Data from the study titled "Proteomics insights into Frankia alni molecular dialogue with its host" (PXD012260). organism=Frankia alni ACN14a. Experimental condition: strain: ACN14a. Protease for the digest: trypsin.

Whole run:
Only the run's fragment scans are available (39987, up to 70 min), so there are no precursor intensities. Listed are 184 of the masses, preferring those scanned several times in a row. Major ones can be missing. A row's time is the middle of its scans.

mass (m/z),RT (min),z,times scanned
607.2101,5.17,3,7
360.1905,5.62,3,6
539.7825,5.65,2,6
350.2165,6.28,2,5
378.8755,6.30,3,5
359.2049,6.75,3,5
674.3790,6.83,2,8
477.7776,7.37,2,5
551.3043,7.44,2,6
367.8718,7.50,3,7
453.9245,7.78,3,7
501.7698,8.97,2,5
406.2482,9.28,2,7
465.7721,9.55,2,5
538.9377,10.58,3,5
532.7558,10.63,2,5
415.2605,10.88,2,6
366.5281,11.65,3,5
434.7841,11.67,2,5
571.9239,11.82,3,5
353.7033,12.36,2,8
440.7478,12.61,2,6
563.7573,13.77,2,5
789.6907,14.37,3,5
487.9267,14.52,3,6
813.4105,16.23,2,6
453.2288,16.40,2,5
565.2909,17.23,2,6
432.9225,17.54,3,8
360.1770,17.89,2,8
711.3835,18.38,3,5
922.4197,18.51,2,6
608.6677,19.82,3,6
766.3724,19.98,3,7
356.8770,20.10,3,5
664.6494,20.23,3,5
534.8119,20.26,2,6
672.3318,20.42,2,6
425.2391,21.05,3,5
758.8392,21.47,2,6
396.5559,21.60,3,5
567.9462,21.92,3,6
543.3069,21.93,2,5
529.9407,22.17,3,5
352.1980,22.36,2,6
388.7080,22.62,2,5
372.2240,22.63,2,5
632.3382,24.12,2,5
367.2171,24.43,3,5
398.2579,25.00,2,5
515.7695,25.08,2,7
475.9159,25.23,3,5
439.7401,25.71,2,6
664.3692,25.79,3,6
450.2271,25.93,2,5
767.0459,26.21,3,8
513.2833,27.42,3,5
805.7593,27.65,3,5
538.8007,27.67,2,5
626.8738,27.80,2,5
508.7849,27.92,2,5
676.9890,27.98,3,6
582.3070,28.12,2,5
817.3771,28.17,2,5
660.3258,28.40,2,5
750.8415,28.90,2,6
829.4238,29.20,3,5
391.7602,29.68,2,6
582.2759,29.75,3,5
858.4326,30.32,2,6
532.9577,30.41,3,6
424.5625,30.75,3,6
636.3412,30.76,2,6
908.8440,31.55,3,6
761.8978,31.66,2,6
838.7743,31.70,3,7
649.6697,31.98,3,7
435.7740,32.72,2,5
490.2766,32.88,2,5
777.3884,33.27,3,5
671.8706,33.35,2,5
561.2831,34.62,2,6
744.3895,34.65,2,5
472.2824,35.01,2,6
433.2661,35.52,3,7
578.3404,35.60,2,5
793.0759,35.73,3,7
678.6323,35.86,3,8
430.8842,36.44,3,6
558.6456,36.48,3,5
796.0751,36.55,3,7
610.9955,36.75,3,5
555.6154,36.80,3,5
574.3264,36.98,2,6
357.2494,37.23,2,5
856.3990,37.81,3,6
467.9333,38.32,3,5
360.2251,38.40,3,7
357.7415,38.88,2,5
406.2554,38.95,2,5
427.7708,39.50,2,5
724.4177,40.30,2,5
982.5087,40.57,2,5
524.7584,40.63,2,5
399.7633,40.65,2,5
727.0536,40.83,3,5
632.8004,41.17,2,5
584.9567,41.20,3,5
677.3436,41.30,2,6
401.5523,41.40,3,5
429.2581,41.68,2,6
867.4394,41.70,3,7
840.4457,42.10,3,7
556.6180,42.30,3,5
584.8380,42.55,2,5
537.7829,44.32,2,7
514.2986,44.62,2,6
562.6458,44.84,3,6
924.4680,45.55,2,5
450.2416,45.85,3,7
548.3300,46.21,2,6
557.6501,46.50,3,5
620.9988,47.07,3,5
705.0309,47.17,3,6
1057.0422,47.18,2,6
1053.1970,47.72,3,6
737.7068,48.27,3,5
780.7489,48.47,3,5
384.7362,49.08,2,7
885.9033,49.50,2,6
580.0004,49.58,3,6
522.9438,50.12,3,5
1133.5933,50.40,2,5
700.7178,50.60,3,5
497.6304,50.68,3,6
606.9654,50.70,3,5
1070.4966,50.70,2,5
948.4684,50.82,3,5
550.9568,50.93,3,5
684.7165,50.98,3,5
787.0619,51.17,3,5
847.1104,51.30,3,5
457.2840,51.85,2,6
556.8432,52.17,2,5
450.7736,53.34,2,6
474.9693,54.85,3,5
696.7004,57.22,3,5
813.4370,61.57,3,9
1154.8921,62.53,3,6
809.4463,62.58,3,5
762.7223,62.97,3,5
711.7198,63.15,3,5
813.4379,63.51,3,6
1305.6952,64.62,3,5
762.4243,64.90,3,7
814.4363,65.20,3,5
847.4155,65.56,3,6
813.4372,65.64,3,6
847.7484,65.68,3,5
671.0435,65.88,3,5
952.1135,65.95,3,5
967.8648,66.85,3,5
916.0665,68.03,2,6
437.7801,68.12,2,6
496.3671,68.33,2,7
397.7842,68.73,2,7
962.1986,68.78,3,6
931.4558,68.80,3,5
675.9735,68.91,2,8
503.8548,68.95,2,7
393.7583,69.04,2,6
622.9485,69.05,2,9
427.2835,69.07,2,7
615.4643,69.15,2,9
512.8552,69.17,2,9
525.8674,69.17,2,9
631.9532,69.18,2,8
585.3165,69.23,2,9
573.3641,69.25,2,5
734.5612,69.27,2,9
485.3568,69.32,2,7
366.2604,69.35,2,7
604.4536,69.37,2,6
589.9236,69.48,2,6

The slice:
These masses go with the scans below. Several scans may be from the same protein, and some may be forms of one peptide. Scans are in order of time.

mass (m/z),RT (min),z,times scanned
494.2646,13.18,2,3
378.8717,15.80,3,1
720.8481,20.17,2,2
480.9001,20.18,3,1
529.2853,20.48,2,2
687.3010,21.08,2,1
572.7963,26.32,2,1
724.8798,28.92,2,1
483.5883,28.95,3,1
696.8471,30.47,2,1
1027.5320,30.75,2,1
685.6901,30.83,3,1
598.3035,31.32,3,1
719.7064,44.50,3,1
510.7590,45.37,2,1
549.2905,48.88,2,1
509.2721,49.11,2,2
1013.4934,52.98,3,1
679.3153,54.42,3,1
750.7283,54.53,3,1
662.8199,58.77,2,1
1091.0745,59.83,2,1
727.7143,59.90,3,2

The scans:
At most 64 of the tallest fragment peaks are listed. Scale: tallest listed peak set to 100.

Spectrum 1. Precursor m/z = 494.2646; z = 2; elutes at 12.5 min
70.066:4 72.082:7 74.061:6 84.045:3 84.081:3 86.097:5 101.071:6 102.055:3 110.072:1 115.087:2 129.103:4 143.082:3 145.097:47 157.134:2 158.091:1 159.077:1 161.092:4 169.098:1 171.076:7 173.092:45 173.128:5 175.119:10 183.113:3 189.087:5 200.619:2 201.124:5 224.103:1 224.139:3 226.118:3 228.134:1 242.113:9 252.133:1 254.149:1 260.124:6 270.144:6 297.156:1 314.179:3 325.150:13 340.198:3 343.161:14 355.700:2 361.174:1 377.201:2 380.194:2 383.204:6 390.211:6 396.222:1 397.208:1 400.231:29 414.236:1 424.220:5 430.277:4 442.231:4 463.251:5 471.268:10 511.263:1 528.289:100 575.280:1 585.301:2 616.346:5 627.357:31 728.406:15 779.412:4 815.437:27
Peak assignments: 175.119 (y(1)), 400.231 (y(4)), 471.268 (y(5)), 528.289 (y(6)), 627.357 (y(7)), 314.179 (y(7) 2+), 728.406 (y(8)), 815.437 (y(9)), 173.092 (b(2)), 260.124 (b(3)), 361.174 (b(4)), 158.091 (y(1)-NH3), 383.204 (y(4)-NH3), 511.263 (y(6)-NH3), 355.700 (y(8)-H2O 2+), 242.113 (b(3)-H2O), 343.161 (b(4)-H2O), 442.231 (b(5)-H2O), 74.061 (a(1)), 145.097 (a(2)), 159.077 (internal AS), 161.092 (internal ST-CO), 169.098 (internal AP), 171.076 (internal ST-H2O), 173.128 (internal TV-CO), 183.113 (internal TV-H2O), 189.087 (internal ST), 201.124 (internal TV), 226.118 (internal GAP), 228.134 (internal VGA), 297.156 (internal GAPA), 70.066 (imm. P), 72.082 (imm. V)
Peptide matches:
  TASTVGAPAGR (99%)
Source protein: Peptidase (FRAAL6598, Q0RBG5)

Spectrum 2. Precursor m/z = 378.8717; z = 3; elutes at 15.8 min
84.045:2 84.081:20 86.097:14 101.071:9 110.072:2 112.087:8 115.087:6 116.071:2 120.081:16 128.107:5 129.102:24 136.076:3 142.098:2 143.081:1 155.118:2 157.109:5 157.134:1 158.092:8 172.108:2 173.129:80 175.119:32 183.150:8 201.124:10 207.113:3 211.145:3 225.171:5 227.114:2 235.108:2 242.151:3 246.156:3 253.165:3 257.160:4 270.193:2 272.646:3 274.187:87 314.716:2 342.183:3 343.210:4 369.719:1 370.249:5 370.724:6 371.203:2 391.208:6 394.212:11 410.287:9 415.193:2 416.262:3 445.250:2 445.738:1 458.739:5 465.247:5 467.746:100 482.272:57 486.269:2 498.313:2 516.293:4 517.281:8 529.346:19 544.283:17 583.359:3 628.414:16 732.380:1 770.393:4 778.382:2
Peak assignments: 175.119 (y(1)), 544.283 (y(6)), 272.646 (y(6) 2+), 394.212 (y(8) 2+), 467.746 (y(9) 2+), 517.281 (y(10) 2+), 201.124 (b(2)), 157.109 (y(1)-H2O), 158.092 (y(1)-NH3), 342.183 (y(7)-NH3 2+), 770.393 (y(8)-NH3), 458.739 (y(9)-H2O 2+), 173.129 (a(2)), 207.113 (internal FS-CO), 235.108 (internal FS), 391.208 (internal FSR), 112.087 (imm. R-NH3), 120.081 (imm. F)
Peptide matches:
  TVFSRPGGGTR (99%)
Source protein: Peptidase (FRAAL6598, Q0RBG5)

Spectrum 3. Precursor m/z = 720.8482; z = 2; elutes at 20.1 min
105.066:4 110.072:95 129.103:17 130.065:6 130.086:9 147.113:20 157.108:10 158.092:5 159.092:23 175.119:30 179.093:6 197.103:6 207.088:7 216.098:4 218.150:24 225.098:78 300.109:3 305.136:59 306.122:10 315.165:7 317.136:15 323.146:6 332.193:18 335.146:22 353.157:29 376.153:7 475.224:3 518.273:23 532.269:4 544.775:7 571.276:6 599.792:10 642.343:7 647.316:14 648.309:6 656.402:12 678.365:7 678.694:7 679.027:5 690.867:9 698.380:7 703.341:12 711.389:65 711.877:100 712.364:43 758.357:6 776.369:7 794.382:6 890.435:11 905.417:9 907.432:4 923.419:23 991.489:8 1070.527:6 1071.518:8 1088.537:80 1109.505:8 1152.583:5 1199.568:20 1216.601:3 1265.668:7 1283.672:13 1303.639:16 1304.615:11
Peak assignments: 147.113 (y(1)), 218.150 (y(2)), 332.193 (y(3)), 518.273 (y(4)), 647.316 (y(5)), 890.435 (y(8)), 991.489 (y(9)), 1088.537 (y(10)), 544.775 (y(10) 2+), 1216.601 (y(11)), 1303.639 (y(12)), 225.098 (b(2)), 353.157 (b(3)), 794.382 (b(8)), 923.419 (b(9)), 1109.505 (b(10)), 129.103 (y(1)-H2O), 130.086 (y(1)-NH3), 315.165 (y(3)-NH3), 1070.527 (y(10)-H2O), 1071.518 (y(10)-NH3), 1199.568 (y(11)-NH3), 599.792 (y(11)-H2O 2+), 207.088 (b(2)-H2O), 335.146 (b(3)-H2O), 776.369 (b(8)-H2O), 905.417 (b(9)-H2O), 197.103 (a(2)), 216.098 (internal SQ), 571.276 (internal PTGSVE), 110.072 (imm. H), 159.092 (imm. W)
Peptide matches:
  HSQPTGSVEWNAK (99%)
Source protein: Peptidase (FRAAL6598, Q0RBG5)

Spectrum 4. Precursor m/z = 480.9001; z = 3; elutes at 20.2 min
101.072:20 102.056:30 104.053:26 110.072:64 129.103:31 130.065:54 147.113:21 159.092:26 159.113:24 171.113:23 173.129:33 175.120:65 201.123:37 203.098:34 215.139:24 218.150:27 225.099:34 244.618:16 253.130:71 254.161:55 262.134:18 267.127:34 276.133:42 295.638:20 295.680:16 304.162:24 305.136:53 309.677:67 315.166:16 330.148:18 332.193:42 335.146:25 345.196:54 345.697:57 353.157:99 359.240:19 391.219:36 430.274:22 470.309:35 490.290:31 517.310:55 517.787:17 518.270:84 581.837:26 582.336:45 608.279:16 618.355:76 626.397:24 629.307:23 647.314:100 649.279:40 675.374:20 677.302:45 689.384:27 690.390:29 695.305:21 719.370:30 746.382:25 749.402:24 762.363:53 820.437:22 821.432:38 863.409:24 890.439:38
Same neutral mass as scan 3, in a different charge state and at about the same time. Recurring here: scan 3's b(2), b(3), y(1), y(2), y(3), y(4), y(5) and y(8).
Peak assignments: 147.113 (y(1)), 218.150 (y(2)), 332.193 (y(3)), 518.270 (y(4)), 647.314 (y(5)), 746.382 (y(6)), 890.439 (y(8)), 225.099 (b(2)), 353.157 (b(3)), 276.133 (b(5) 2+), 608.279 (b(6)), 695.305 (b(7)), 129.103 (y(1)-H2O), 201.123 (y(2)-NH3), 315.166 (y(3)-NH3), 629.307 (y(5)-H2O), 335.146 (b(3)-H2O), 267.127 (b(5)-H2O 2+), 295.638 (b(6)-H2O 2+), 677.302 (b(7)-H2O), 101.072 (imm. Q), 102.056 (imm. E), 110.072 (imm. H), 159.092 (imm. W)
Peptide matches:
  HSQPTGSVEWNAK (99%)
Source protein: Peptidase (FRAAL6598, Q0RBG5)
Apparently also in the isolation window: RPHVQAMTSAALR, charge 3, m/z 479.93; its peaks: 175.120 (y(1)), 254.161 (b(2)), 359.240 (y(3)), 391.219 (b(3)), 430.274 (y(4)), 490.290 (b(4)), 517.310 (y(5)), 618.355 (y(6)), 689.384 (b(6)), 749.402 (y(7)), 820.437 (y(8))

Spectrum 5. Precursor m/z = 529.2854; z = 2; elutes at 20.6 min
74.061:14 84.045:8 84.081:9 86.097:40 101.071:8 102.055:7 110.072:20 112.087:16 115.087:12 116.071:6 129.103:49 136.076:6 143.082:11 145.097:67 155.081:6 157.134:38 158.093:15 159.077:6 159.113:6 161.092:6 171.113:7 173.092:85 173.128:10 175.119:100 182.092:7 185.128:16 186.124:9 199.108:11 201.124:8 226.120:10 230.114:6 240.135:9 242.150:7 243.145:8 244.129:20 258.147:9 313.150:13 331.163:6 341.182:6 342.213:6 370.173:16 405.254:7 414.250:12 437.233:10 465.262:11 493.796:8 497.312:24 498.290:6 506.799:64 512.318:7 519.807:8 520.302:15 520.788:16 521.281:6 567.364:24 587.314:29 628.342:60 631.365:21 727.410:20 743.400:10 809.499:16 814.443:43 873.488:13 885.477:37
Peak assignments: 161.092 (y(2)), 258.147 (y(3)), 414.250 (y(4)), 628.342 (y(6)), 727.410 (y(7)), 814.443 (y(8)), 885.477 (y(9)), 173.092 (b(2)), 244.129 (b(3)), 331.163 (b(4)), 143.082 (y(2)-H2O), 240.135 (y(3)-H2O), 155.081 (b(2)-H2O), 226.120 (b(3)-H2O), 313.150 (b(4)-H2O), 74.061 (a(1)), 145.097 (a(2)), 230.114 (internal AAS), 112.087 (imm. R-NH3)
Peptide matches:
  TAASVVDRPAA (99%)
Source protein: Cobalt transporter (FRAAL5024, Q0RFS7)

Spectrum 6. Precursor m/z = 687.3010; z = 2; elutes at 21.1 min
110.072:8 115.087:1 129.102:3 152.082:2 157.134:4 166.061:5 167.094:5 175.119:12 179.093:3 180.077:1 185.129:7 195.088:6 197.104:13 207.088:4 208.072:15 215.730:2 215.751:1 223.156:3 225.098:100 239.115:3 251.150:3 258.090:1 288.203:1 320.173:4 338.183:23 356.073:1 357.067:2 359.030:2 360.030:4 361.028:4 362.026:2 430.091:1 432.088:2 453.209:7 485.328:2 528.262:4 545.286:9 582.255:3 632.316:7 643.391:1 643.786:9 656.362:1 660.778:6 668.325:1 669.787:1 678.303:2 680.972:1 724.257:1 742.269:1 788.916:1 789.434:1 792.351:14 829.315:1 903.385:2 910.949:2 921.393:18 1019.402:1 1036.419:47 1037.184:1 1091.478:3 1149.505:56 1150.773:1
Peak assignments: 175.119 (y(1)), 288.203 (y(2)), 545.286 (y(4)), 632.316 (y(5)), 792.351 (y(6)), 921.393 (y(7)), 1036.419 (y(8)), 1149.505 (y(9)), 643.786 (y(10) 2+), 225.098 (b(2)), 338.183 (b(3)), 453.209 (b(4)), 582.255 (b(5)), 829.315 (b(7)), 528.262 (y(4)-NH3), 903.385 (y(7)-H2O), 1019.402 (y(8)-NH3), 207.088 (b(2)-H2O), 320.173 (b(3)-H2O), 197.104 (a(2)), 223.156 (internal HL-CO), 251.150 (internal HL), 258.090 (internal PC(cam)), 110.072 (imm. H)
Peptide matches:
  SHLDEC(cam)SPC(cam)LR (99%)
Source protein: Anti-sigma factor (Partial) (FRAAL6009, Q0RD40)

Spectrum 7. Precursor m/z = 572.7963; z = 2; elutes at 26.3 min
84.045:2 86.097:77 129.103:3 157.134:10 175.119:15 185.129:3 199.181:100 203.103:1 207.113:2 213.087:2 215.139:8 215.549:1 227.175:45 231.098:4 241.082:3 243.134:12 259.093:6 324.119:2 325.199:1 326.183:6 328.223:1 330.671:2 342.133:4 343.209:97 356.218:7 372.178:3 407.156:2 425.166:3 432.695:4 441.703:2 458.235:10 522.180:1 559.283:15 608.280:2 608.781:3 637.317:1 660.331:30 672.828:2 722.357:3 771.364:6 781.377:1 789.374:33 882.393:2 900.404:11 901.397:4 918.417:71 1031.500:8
Peak assignments: 175.119 (y(1)), 343.209 (y(3)), 458.235 (y(4)), 559.283 (y(5)), 660.331 (y(6)), 330.671 (y(6) 2+), 789.374 (y(7)), 918.417 (y(8)), 1031.500 (y(9)), 227.175 (b(2)), 356.218 (b(3)), 325.199 (y(3)-H2O), 326.183 (y(3)-NH3), 771.364 (y(7)-H2O), 900.404 (y(8)-H2O), 901.397 (y(8)-NH3), 199.181 (a(2)), 328.223 (a(3)), 203.103 (internal TT), 213.087 (internal DP), 215.139 (internal LE-CO), 231.098 (internal ET), 241.082 (internal EE-H2O), 243.134 (internal LE), 259.093 (internal EE), 372.178 (internal LEE), 84.045 (imm. E-H2O), 86.097 (imm. L/I)
Peptide matches:
  LLEETTDPAR (99%)
Source protein: Acireductone dioxygenase (mtnD, Q0RQV5)

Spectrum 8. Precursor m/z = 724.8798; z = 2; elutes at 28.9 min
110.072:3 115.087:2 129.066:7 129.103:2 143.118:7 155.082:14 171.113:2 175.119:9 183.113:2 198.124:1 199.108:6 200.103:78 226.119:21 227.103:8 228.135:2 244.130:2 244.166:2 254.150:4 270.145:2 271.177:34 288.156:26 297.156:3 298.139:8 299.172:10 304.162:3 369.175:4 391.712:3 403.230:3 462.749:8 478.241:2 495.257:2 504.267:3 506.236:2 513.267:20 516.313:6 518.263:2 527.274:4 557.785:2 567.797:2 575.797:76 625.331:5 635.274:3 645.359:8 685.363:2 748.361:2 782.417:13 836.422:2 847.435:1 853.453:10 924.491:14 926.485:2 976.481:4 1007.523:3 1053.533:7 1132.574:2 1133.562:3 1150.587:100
Peak assignments: 175.119 (y(1)), 304.162 (y(2)), 403.230 (y(3)), 516.313 (y(4)), 645.359 (y(5)), 782.417 (y(6)), 853.453 (y(7)), 924.491 (y(8)), 462.749 (y(8) 2+), 1053.533 (y(9)), 527.274 (y(9) 2+), 1150.587 (y(10)), 575.797 (y(10) 2+), 625.331 (y(11) 2+), 129.066 (b(2)), 200.103 (b(3)), 299.172 (b(4)), 836.422 (y(7)-NH3), 518.263 (y(9)-H2O 2+), 1132.574 (y(10)-H2O), 1133.562 (y(10)-NH3), 271.177 (a(4)), 143.118 (internal AV-CO), 171.113 (internal AV), 199.108 (internal PE-CO), 227.103 (internal PE), 228.135 (internal GAV), 298.139 (internal PEA), 369.175 (internal PEAA), 506.236 (internal PEAAH), 110.072 (imm. H)
Peptide matches:
  AGAVPEAAHEIVER (99%)
Source protein: Peptidase (FRAAL6598, Q0RBG5)

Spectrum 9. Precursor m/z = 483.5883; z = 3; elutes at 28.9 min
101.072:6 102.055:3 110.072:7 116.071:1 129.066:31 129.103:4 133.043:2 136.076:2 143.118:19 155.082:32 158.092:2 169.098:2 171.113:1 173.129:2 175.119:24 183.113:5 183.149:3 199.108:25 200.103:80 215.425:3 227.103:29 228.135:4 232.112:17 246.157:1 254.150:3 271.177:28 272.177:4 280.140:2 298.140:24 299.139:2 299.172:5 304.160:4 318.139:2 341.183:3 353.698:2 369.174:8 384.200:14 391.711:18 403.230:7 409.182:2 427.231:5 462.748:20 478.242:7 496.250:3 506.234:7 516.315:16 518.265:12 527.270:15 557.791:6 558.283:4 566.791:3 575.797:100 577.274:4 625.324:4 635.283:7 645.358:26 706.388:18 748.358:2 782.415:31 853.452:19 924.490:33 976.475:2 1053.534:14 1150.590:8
The same neutral mass as scan 8, at another charge and at about the same time. The peaks in common include scan 8's y(6), y(7), y(8), y(8) 2+, y(9), y(9) 2+, y(10) and y(10) 2+.
Peak assignments: 175.119 (y(1)), 304.160 (y(2)), 403.230 (y(3)), 516.315 (y(4)), 645.358 (y(5)), 782.415 (y(6)), 391.711 (y(6) 2+), 853.452 (y(7)), 427.231 (y(7) 2+), 924.490 (y(8)), 462.748 (y(8) 2+), 1053.534 (y(9)), 527.270 (y(9) 2+), 1150.590 (y(10)), 575.797 (y(10) 2+), 129.066 (b(2)), 200.103 (b(3)), 299.172 (b(4)), 158.092 (y(1)-NH3), 518.265 (y(9)-H2O 2+), 566.791 (y(10)-H2O 2+), 101.072 (a(2)), 271.177 (a(4)), 143.118 (internal AV-CO), 171.113 (internal AV), 199.108 (internal PE-CO), 227.103 (internal PE), 228.135 (internal GAV), 280.140 (internal AAH), 298.140 (internal PEA), 369.174 (internal PEAA), 409.182 (internal EAAH), 506.234 (internal PEAAH), 635.283 (internal PEAAHE), 102.055 (imm. E), 110.072 (imm. H)
Peptide matches:
  AGAVPEAAHEIVER (99%)
Source protein: Peptidase (FRAAL6598, Q0RBG5)

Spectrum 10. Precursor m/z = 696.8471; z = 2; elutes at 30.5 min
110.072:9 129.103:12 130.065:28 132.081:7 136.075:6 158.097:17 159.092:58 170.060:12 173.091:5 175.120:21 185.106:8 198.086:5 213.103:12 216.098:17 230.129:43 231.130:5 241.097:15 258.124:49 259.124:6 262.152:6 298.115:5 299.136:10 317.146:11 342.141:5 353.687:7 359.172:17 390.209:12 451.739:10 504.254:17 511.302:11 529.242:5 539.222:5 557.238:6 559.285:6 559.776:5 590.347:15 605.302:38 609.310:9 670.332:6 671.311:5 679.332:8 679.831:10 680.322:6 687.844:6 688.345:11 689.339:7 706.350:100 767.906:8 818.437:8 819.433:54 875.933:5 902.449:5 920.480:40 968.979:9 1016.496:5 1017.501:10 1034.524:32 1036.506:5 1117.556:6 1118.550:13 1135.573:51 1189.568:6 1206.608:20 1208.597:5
Peak assignments: 175.120 (y(1)), 262.152 (y(2)), 390.209 (y(4)), 504.254 (y(5)), 605.302 (y(6)), 706.350 (y(7)), 819.433 (y(8)), 920.480 (y(9)), 1034.524 (y(10)), 1135.573 (y(11)), 1206.608 (y(12)), 258.124 (b(2)), 359.172 (b(3)), 451.739 (y(9)-H2O 2+), 1017.501 (y(10)-NH3), 1117.556 (y(11)-H2O), 1118.550 (y(11)-NH3), 559.285 (y(11)-H2O 2+), 559.776 (y(11)-NH3 2+), 557.238 (b(5)-NH3), 230.129 (a(2)), 687.844 (precursor-H2O 2+), 173.091 (internal AT), 198.086 (internal TN-H2O), 216.098 (internal TN), 299.136 (internal TNT-H2O), 317.146 (internal TNT), 159.092 (imm. W)
Peptide matches:
  WATNTLTTNGASR (99%)
Source protein: Peptidase (FRAAL6598, Q0RBG5)

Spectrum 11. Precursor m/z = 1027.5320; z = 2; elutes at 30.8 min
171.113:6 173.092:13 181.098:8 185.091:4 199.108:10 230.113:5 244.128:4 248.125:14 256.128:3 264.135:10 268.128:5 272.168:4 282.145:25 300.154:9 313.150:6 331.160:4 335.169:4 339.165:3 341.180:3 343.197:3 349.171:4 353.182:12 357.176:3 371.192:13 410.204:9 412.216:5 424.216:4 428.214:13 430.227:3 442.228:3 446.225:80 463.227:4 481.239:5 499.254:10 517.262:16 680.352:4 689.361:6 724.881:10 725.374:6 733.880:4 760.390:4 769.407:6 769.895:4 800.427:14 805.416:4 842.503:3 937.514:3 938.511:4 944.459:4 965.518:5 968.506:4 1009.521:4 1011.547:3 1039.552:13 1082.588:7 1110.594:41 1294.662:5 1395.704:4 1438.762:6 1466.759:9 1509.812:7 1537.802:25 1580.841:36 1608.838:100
Against scan 5, the neutral mass is about 996.49 Da heavier. Recurring here: that scan's b(2), b(3) and b(4).
Peak assignments: 248.125 (y(3)), 349.171 (y(4)), 446.225 (y(5)), 517.262 (y(6)), 760.390 (y(9)), 944.459 (y(11)), 173.092 (b(2)), 244.128 (b(3)), 331.160 (b(4)), 430.227 (b(5)), 800.427 (b(8)), 968.506 (b(10)), 1039.552 (b(11)), 1110.594 (b(12)), 1294.662 (b(14)), 1395.704 (b(15)), 1466.759 (b(16)), 733.880 (b(16) 2+), 1537.802 (b(17)), 769.407 (b(17) 2+), 1608.838 (b(18)), 230.113 (y(3)-H2O), 428.214 (y(5)-H2O), 499.254 (y(6)-H2O), 313.150 (b(4)-H2O), 412.216 (b(5)-H2O), 689.361 (b(15)-H2O 2+), 724.881 (b(16)-H2O 2+), 725.374 (b(16)-NH3 2+), 1082.588 (a(12)), 1438.762 (a(16)), 1580.841 (a(18)), 171.113 (internal PT-CO), 181.098 (internal PT-H2O), 185.091 (internal PS), 199.108 (internal PT), 256.128 (internal APS), 282.145 (internal PTT-H2O), 300.154 (internal PTT), 341.180 (internal AAPT), 357.176 (internal APST), 371.192 (internal APTT)
Peptide matches:
  TAASVVDRPAAAPSTAAAPTTAG (99%)
Source protein: Cobalt transporter (FRAAL5024, Q0RFS7)

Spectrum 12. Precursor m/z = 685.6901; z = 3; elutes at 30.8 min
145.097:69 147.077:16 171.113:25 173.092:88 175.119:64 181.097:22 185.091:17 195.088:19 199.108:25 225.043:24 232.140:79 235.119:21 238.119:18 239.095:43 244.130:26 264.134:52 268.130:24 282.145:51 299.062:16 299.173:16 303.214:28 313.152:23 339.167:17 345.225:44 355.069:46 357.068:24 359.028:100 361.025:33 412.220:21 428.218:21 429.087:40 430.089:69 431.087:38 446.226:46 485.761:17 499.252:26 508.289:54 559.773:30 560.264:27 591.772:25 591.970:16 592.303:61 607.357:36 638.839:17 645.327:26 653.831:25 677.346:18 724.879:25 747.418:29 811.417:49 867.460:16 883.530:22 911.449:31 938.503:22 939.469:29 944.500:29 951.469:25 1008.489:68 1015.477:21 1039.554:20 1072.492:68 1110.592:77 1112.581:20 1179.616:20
Peak assignments: 147.077 (y(2)), 446.226 (y(5)), 173.092 (b(2)), 244.130 (b(3)), 1039.554 (b(11)), 1110.592 (b(12)), 428.218 (y(5)-H2O), 499.252 (y(6)-H2O), 313.152 (b(4)-H2O), 412.220 (b(5)-H2O), 638.839 (b(14)-H2O 2+), 724.879 (b(16)-H2O 2+), 145.097 (a(2))
Peptide matches:
  TAASVVDRPAAAPSTAAAPTTAG isolated at M+1 (90%)
Source protein: Cobalt transporter (FRAAL5024, Q0RFS7)

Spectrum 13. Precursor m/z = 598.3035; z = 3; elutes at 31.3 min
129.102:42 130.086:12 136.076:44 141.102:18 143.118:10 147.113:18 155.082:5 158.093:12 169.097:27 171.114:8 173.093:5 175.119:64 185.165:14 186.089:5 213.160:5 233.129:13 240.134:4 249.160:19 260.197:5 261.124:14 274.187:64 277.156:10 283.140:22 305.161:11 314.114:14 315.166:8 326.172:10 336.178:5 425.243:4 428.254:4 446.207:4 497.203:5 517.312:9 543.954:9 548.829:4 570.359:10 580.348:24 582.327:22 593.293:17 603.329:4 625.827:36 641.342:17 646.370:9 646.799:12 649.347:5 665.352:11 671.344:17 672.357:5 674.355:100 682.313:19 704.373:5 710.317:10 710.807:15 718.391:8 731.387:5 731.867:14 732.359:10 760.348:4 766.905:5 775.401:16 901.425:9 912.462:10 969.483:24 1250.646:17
Peak assignments: 175.119 (y(1)), 517.312 (y(5)), 775.401 (y(7)), 912.462 (y(8)), 969.483 (y(9)), 1250.646 (y(12)), 625.827 (y(12) 2+), 674.355 (y(13) 2+), 731.387 (y(14) 2+), 766.905 (y(15) 2+), 543.954 (y(16) 3+), 261.124 (b(2)), 446.207 (b(4)), 158.093 (y(1)-NH3), 315.166 (y(6)-NH3 2+), 665.352 (y(13)-H2O 2+), 233.129 (a(2)), 283.140 (internal PAN), 497.203 (internal HEET), 136.076 (imm. Y)
Peptide matches:
  YPANPPAIGHEETIGAR (99%)
Source protein: Cobalt transporter (FRAAL5024, Q0RFS7)

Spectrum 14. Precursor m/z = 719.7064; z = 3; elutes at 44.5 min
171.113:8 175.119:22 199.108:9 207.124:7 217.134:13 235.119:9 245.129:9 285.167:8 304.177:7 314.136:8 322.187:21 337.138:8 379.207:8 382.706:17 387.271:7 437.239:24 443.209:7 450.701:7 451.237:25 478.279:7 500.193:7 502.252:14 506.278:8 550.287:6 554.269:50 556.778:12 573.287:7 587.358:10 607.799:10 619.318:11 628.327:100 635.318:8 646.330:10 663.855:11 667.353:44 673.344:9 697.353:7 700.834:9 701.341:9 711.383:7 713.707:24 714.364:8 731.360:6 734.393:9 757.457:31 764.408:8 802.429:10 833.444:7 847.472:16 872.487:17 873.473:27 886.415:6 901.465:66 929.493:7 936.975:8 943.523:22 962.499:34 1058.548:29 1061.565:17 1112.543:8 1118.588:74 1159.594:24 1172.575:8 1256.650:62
Peak assignments: 175.119 (y(1)), 387.271 (y(3)), 587.358 (y(5)), 757.457 (y(7)), 872.487 (y(8)), 943.523 (y(9)), 1058.548 (y(10)), 1159.594 (y(11)), 1256.650 (y(12)), 697.353 (y(13) 2+), 802.429 (y(15) 2+), 936.975 (y(18) 2+), 285.167 (b(3)), 554.269 (b(6)), 667.353 (b(7)), 764.408 (b(8)), 382.706 (b(8) 2+), 901.465 (b(9)), 451.237 (b(9) 2+), 550.287 (b(11) 2+), 607.799 (b(12) 2+), 700.834 (b(14) 2+), 873.473 (a(9)), 713.707 (precursor-H2O 3+), 171.113 (internal GL), 199.108 (internal PT), 207.124 (internal PH-CO), 235.119 (internal PH), 314.136 (internal PTD), 701.341 (b(14) 2+ isotope)
Peptide matches:
  GARPGDLPHPTDADGLAELVR (99%)
Source protein: Peptidase (FRAAL6598, Q0RBG5)

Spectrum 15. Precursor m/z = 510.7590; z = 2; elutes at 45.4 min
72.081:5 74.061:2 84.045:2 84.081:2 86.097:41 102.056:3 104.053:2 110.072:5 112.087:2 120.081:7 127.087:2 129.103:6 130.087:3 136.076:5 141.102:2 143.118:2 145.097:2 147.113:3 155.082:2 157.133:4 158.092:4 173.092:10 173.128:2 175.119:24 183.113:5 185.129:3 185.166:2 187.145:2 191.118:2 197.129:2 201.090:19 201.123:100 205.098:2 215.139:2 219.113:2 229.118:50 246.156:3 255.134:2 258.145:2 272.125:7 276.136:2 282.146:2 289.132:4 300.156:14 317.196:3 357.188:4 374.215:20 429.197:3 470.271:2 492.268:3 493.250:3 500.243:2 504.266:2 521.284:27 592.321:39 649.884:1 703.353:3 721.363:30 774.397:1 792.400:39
Peak assignments: 175.119 (y(1)), 246.156 (y(2)), 317.196 (y(3)), 374.215 (y(4)), 521.284 (y(5)), 592.321 (y(6)), 721.363 (y(7)), 792.400 (y(8)), 229.118 (b(2)), 300.156 (b(3)), 429.197 (b(4)), 158.092 (y(1)-NH3), 357.188 (y(4)-NH3), 703.353 (y(7)-H2O), 774.397 (y(8)-H2O), 282.146 (b(3)-H2O), 201.123 (a(2)), 157.133 (internal LA-CO), 185.129 (internal LA), 191.118 (internal AF-CO), 205.098 (internal FG), 219.113 (internal AF), 272.125 (internal AEA), 276.136 (internal AFG), 84.045 (imm. E-H2O), 86.097 (imm. L/I), 102.056 (imm. E), 112.087 (imm. R-NH3), 120.081 (imm. F)
Peptide matches:
  DLAEAFGAAR (99%)
Source protein: Peptidase (FRAAL6598, Q0RBG5)

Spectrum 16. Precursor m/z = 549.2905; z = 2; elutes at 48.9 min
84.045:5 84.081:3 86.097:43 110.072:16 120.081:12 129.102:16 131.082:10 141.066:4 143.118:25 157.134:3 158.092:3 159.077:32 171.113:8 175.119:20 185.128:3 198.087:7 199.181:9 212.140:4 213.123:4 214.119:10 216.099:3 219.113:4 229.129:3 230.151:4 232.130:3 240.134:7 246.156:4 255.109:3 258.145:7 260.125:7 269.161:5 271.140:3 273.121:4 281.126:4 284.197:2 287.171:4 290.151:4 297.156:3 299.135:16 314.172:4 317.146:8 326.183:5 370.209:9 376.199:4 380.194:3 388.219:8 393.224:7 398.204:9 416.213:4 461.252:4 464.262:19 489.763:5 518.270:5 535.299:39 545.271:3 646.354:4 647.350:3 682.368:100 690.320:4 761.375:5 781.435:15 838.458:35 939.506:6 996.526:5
Peak assignments: 175.119 (y(1)), 246.156 (y(2)), 393.224 (y(3)), 464.262 (y(4)), 535.299 (y(5)), 682.368 (y(6)), 781.435 (y(7)), 838.458 (y(8)), 939.506 (y(9)), 996.526 (y(10)), 159.077 (b(2)), 260.125 (b(3)), 317.146 (b(4)), 416.213 (b(5)), 158.092 (y(1)-NH3), 229.129 (y(2)-NH3), 376.199 (y(3)-NH3), 518.270 (y(5)-NH3), 461.252 (y(9)-H2O 2+), 489.763 (y(10)-H2O 2+), 141.066 (b(2)-H2O), 299.135 (b(4)-H2O), 398.204 (b(5)-H2O), 545.271 (b(6)-H2O), 131.082 (a(2)), 232.130 (a(3)), 388.219 (a(5)), 198.087 (internal GTG-H2O), 216.099 (internal GTG), 219.113 (internal FA), 240.134 (internal TGV-H2O), 258.145 (internal TGV), 290.151 (internal FAA), 120.081 (imm. F)
Peptide matches:
  TGTGVFAAFAR (99%)
Source protein: Peptidase (FRAAL6598, Q0RBG5)

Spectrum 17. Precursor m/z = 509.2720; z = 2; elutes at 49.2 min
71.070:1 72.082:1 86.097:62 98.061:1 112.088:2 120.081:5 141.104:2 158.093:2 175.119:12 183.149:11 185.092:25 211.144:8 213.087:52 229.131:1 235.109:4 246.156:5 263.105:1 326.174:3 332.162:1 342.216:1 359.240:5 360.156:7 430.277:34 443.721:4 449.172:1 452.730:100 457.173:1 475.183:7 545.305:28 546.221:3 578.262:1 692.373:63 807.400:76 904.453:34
Peak assignments: 175.119 (y(1)), 246.156 (y(2)), 359.240 (y(3)), 430.277 (y(4)), 545.305 (y(5)), 692.373 (y(6)), 807.400 (y(7)), 904.453 (y(8)), 452.730 (y(8) 2+), 211.144 (b(2)), 326.174 (b(3)), 158.093 (y(1)-NH3), 229.131 (y(2)-NH3), 342.216 (y(3)-NH3), 443.721 (y(8)-H2O 2+), 183.149 (a(2)), 185.092 (internal PD-CO), 213.087 (internal PD), 235.109 (internal DF-CO), 263.105 (internal DF), 360.156 (internal PDF), 475.183 (internal PDFD), 546.221 (internal PDFDA), 86.097 (imm. L/I), 112.088 (imm. R-NH3), 120.081 (imm. F)
Peptide matches:
  IPDFDALAR (99%)
Source protein: Acireductone dioxygenase (mtnD, Q0RQV5)

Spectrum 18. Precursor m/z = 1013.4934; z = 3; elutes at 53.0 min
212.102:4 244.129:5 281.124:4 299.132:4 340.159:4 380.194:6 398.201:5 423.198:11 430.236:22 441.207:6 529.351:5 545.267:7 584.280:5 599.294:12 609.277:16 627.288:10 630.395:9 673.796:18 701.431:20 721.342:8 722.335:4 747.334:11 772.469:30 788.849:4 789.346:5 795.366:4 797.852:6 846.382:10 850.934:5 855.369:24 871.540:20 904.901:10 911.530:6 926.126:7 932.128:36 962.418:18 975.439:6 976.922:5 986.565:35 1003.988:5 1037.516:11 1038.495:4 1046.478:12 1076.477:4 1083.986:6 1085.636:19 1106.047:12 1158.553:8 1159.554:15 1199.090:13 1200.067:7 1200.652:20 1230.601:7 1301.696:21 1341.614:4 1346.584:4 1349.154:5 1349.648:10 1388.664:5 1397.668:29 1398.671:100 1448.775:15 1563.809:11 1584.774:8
Peak assignments: 529.351 (y(5)), 630.395 (y(6)), 701.431 (y(7)), 772.469 (y(8)), 871.540 (y(9)), 986.565 (y(10)), 1085.636 (y(11)), 1200.652 (y(12)), 1301.696 (y(13)), 1448.775 (y(14)), 1563.809 (y(15)), 850.934 (y(16) 2+), 1037.516 (y(20) 2+), 1106.047 (y(21) 2+), 1199.090 (y(22) 2+), 1349.154 (y(26) 2+), 1397.668 (y(27) 2+), 932.128 (y(27) 3+), 244.129 (b(3)), 398.201 (b(5)), 795.366 (b(16) 2+), 976.922 (b(19) 2+), 1083.986 (b(21) 2+), 1388.664 (y(27)-H2O 2+), 380.194 (b(5)-H2O), 212.102 (internal PGG), 584.280 (internal PGGSVW), 1349.648 (y(26) 2+ isotope)
Peptide matches:
  SGVPGGSVWHGQSTHDFTDVDVAATVAALR isolated at M+1 (99%)
Source protein: Peptidase (FRAAL6598, Q0RBG5)

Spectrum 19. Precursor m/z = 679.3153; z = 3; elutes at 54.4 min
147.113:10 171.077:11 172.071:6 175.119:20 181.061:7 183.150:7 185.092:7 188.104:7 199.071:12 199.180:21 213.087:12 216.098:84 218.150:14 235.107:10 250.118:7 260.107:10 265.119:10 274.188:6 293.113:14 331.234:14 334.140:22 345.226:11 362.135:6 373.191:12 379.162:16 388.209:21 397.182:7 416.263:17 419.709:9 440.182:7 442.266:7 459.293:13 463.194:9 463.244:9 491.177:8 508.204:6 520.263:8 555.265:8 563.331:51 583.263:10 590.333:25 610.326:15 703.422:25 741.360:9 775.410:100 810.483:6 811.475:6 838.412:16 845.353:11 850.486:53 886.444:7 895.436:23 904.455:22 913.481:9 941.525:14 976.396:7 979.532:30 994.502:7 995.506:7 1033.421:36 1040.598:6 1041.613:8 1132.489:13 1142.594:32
Peak assignments: 175.119 (y(1)), 274.188 (y(2)), 345.226 (y(3)), 416.263 (y(4)), 563.331 (y(5)), 775.410 (y(7)), 388.209 (y(7) 2+), 904.455 (y(8)), 397.182 (b(4)), 583.263 (b(5)), 845.353 (b(7)), 976.396 (b(8)), 1033.421 (b(9)), 1132.489 (b(10)), 886.444 (y(8)-H2O), 508.204 (b(9)-H2O 2+), 555.265 (a(5)), 334.140 (internal DFA)
Peptide matches:
  GTTHWFDMGVEPDFAAVR (99%)
Source protein: Acireductone dioxygenase (mtnD, Q0RQV5)
Apparently also in the isolation window: LIDDSKVVAVVGPMFSGATK, charge 3, m/z 678.70; its peaks: 147.113 (y(1)), 741.360 (y(7)), 838.412 (y(8)), 895.436 (y(9)), 941.525 (b(9)), 994.502 (y(10)), 1040.598 (b(10))

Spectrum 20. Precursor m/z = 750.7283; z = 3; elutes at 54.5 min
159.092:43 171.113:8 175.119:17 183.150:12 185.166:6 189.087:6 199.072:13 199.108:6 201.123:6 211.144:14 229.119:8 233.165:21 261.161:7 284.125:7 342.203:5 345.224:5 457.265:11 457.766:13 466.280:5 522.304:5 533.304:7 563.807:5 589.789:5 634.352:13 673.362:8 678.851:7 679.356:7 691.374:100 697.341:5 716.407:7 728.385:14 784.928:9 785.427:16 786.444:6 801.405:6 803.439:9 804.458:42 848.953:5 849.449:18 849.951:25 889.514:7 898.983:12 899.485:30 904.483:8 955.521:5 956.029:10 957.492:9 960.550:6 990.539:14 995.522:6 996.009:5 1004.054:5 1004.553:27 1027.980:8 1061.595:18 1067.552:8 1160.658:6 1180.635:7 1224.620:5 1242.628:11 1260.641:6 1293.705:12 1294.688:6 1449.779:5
Peak assignments: 175.119 (y(1)), 345.224 (y(3)), 533.304 (y(5)), 634.352 (y(6)), 691.374 (y(7)), 804.458 (y(8)), 990.539 (y(9)), 1449.779 (y(14)), 995.522 (y(19) 2+), 261.161 (b(2)), 801.405 (b(7)), 957.492 (b(9)), 1260.641 (b(12)), 673.362 (y(7)-H2O), 786.444 (y(8)-H2O), 1242.628 (b(12)-H2O), 233.165 (a(2)), 171.113 (internal LG), 189.087 (internal TS), 201.123 (internal VT), 159.092 (imm. W)
Peptide matches:
  LFGFAQHGVTTTWLGTSTGLR (99%)
Source protein: Peptidase (FRAAL6598, Q0RBG5)

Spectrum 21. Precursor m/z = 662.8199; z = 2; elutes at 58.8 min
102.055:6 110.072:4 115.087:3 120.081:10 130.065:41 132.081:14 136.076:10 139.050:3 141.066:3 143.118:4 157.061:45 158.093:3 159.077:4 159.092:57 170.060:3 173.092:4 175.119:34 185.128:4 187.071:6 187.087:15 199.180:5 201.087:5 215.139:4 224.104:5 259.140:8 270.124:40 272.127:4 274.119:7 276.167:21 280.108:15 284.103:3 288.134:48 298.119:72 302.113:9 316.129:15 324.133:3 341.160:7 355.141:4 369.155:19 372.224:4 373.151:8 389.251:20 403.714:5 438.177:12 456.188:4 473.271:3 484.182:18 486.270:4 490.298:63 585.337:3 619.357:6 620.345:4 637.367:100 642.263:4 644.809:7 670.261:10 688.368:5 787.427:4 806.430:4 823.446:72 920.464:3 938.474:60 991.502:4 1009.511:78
Peak assignments: 175.119 (y(1)), 276.167 (y(2)), 389.251 (y(3)), 490.298 (y(4)), 637.367 (y(5)), 823.446 (y(6)), 938.474 (y(7)), 1009.511 (y(8)), 316.129 (b(2)), 158.093 (y(1)-NH3), 259.140 (y(2)-NH3), 372.224 (y(3)-NH3), 473.271 (y(4)-NH3), 619.357 (y(5)-H2O), 620.345 (y(5)-NH3), 403.714 (y(6)-NH3 2+), 920.464 (y(7)-H2O), 991.502 (y(8)-H2O), 298.119 (b(2)-H2O), 369.155 (b(3)-H2O), 484.182 (b(4)-H2O), 670.261 (b(5)-H2O), 102.055 (a(1)), 288.134 (a(2)), 159.077 (internal AD-CO), 187.071 (internal AD), 215.139 (internal TL), 274.119 (internal DW-CO), 302.113 (internal DW), 373.151 (internal WAD), 120.081 (imm. F), 159.092 (imm. W)
Peptide matches:
  EWADWFTLTR (99%)
Source protein: Peptidase (FRAAL6598, Q0RBG5)

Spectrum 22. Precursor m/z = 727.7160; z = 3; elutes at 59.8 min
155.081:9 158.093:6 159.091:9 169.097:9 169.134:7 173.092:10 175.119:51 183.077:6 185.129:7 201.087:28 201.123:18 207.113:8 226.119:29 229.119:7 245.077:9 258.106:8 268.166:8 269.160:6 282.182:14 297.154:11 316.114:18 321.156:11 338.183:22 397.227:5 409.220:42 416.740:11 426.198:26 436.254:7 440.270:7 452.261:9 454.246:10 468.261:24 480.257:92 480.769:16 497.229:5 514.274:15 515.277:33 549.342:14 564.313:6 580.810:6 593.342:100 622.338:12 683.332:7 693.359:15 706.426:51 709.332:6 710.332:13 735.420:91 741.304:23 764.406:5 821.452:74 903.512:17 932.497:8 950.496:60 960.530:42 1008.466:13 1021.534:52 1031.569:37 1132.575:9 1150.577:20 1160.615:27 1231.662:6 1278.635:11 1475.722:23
Peak assignments: 175.119 (y(1)), 338.183 (y(2)), 409.220 (y(3)), 480.257 (y(4)), 593.342 (y(5)), 706.426 (y(6)), 821.452 (y(7)), 950.496 (y(8)), 1021.534 (y(9)), 1150.577 (y(10)), 1278.635 (y(12)), 397.227 (b(3)), 468.261 (b(4)), 622.338 (b(6)), 735.420 (b(7)), 903.512 (b(9)), 960.530 (b(10)), 1031.569 (b(11)), 1160.615 (b(12)), 1475.722 (b(15)), 158.093 (y(1)-NH3), 321.156 (y(2)-NH3), 1132.575 (y(10)-H2O), 440.270 (a(4)), 155.081 (internal PG), 169.097 (internal AP), 173.092 (internal AE-CO), 183.077 (internal AE-H2O), 185.129 (internal LA), 201.087 (internal AE), 201.123 (internal DI-CO), 226.119 (internal APG), 229.119 (internal DI), 245.077 (internal ED), 268.166 (internal PGL), 282.182 (internal PLA), 297.154 (internal PAGA), 316.114 (internal AED), 426.198 (internal PAGAE), 436.254 (internal PLAPG), 549.342 (internal PLAPGL), 159.091 (imm. W)
Peptide matches:
  WPLAPGLPAGAEAEDILAAYR (65%)
  PWLAPGLPAGAEAEDILAAYR (30%)
The order of two neighbouring residues is in doubt.
Source protein: Acireductone dioxygenase (mtnD, Q0RQV5), if the peptide is right

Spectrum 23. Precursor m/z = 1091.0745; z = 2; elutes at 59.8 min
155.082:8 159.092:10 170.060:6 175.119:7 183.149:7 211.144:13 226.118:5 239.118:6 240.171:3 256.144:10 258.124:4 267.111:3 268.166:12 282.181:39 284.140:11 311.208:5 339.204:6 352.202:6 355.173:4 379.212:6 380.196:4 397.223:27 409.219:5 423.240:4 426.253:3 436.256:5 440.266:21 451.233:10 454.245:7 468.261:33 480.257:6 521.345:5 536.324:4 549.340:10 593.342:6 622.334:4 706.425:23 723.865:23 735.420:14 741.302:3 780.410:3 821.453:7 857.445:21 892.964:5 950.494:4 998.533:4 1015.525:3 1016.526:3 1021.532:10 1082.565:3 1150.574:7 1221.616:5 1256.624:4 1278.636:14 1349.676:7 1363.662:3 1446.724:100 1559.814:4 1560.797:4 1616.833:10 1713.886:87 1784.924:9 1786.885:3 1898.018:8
Peak assignments: 175.119 (y(1)), 409.219 (y(3)), 480.257 (y(4)), 593.342 (y(5)), 706.425 (y(6)), 821.453 (y(7)), 950.494 (y(8)), 1021.532 (y(9)), 1150.574 (y(10)), 1221.616 (y(11)), 1278.636 (y(12)), 1349.676 (y(13)), 1446.724 (y(14)), 723.865 (y(14) 2+), 1559.814 (y(15)), 780.410 (y(15) 2+), 1616.833 (y(16)), 1713.886 (y(17)), 857.445 (y(17) 2+), 1784.924 (y(18)), 892.964 (y(18) 2+), 1898.018 (y(19)), 284.140 (b(2)), 397.223 (b(3)), 468.261 (b(4)), 622.334 (b(6)), 735.420 (b(7)), 379.212 (b(3)-H2O), 256.144 (a(2)), 440.266 (a(4)), 1082.565 (precursor-NH3 2+), 155.082 (internal PG), 183.149 (internal PL-CO), 211.144 (internal PL), 226.118 (internal APG), 268.166 (internal PGL), 282.181 (internal PLA), 339.204 (internal LAPG), 436.256 (internal PLAPG), 549.340 (internal PLAPGL), 159.092 (imm. W)
Peptide matches:
  WPLAPGLPAGAEAEDILAAYR (99%)
Source protein: Acireductone dioxygenase (mtnD, Q0RQV5)

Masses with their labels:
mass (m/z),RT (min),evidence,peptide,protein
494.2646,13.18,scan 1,TASTVGAPAGR,Peptidase (Q0RBG5)
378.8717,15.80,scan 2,TVFSRPGGGTR,Peptidase (Q0RBG5)
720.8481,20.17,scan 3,HSQPTGSVEWNAK,Peptidase (Q0RBG5)
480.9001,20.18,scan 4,HSQPTGSVEWNAK,Peptidase (Q0RBG5)
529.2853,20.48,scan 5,TAASVVDRPAA,Cobalt transporter (Q0RFS7)
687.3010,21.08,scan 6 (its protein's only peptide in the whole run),SHLDEC(cam)SPC(cam)LR,Anti-sigma factor (Partial) (Q0RD40) (rests on one peptide)
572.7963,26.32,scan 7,LLEETTDPAR,mtnD
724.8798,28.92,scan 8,AGAVPEAAHEIVER,Peptidase (Q0RBG5)
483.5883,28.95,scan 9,AGAVPEAAHEIVER,Peptidase (Q0RBG5)
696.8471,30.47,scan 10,WATNTLTTNGASR,Peptidase (Q0RBG5)
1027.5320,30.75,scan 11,TAASVVDRPAAAPSTAAAPTTAG,Cobalt transporter (Q0RFS7)
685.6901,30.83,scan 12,TAASVVDRPAAAPSTAAAPTTAG isolated at M+1,Cobalt transporter (Q0RFS7)
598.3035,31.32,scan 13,YPANPPAIGHEETIGAR,Cobalt transporter (Q0RFS7)
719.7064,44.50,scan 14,GARPGDLPHPTDADGLAELVR,Peptidase (Q0RBG5)
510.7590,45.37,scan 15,DLAEAFGAAR,Peptidase (Q0RBG5)
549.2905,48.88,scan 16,TGTGVFAAFAR,Peptidase (Q0RBG5)
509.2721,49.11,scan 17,IPDFDALAR,mtnD
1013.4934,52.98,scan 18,SGVPGGSVWHGQSTHDFTDVDVAATVAALR isolated at M+1,Peptidase (Q0RBG5)
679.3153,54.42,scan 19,GTTHWFDMGVEPDFAAVR,mtnD
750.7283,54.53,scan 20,LFGFAQHGVTTTWLGTSTGLR,Peptidase (Q0RBG5)
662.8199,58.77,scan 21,EWADWFTLTR,Peptidase (Q0RBG5)
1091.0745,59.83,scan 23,WPLAPGLPAGAEAEDILAAYR,mtnD
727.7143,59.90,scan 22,WPLAPGLPAGAEAEDILAAYR (uncertain),"mtnD, if the peptide is right"

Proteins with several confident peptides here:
- Scans 1, 2, 3, 4, 8, 9, 10, 14, 15, 16, 18, 20 and 21: 11 peptides of Peptidase (FRAAL6598, Q0RBG5). These scans cover residues 21-34, 58-70, 88-119, 166-186, 192-212, 215-257, 304-314 and 482-491 of its 509 residues.
- Scans 5, 11, 12 and 13: 3 peptides of Cobalt transporter (FRAAL5024, Q0RFS7). These scans cover residues 129-145 and 279-301 of its 301 residues.
- Scans 7, 17, 19 and 23: 4 peptides of Acireductone dioxygenase (mtnD, Q0RQV5). These scans cover residues 15-24, 39-59, 143-160 and 181-189 of its 206 residues. Scan 22 may belong here too.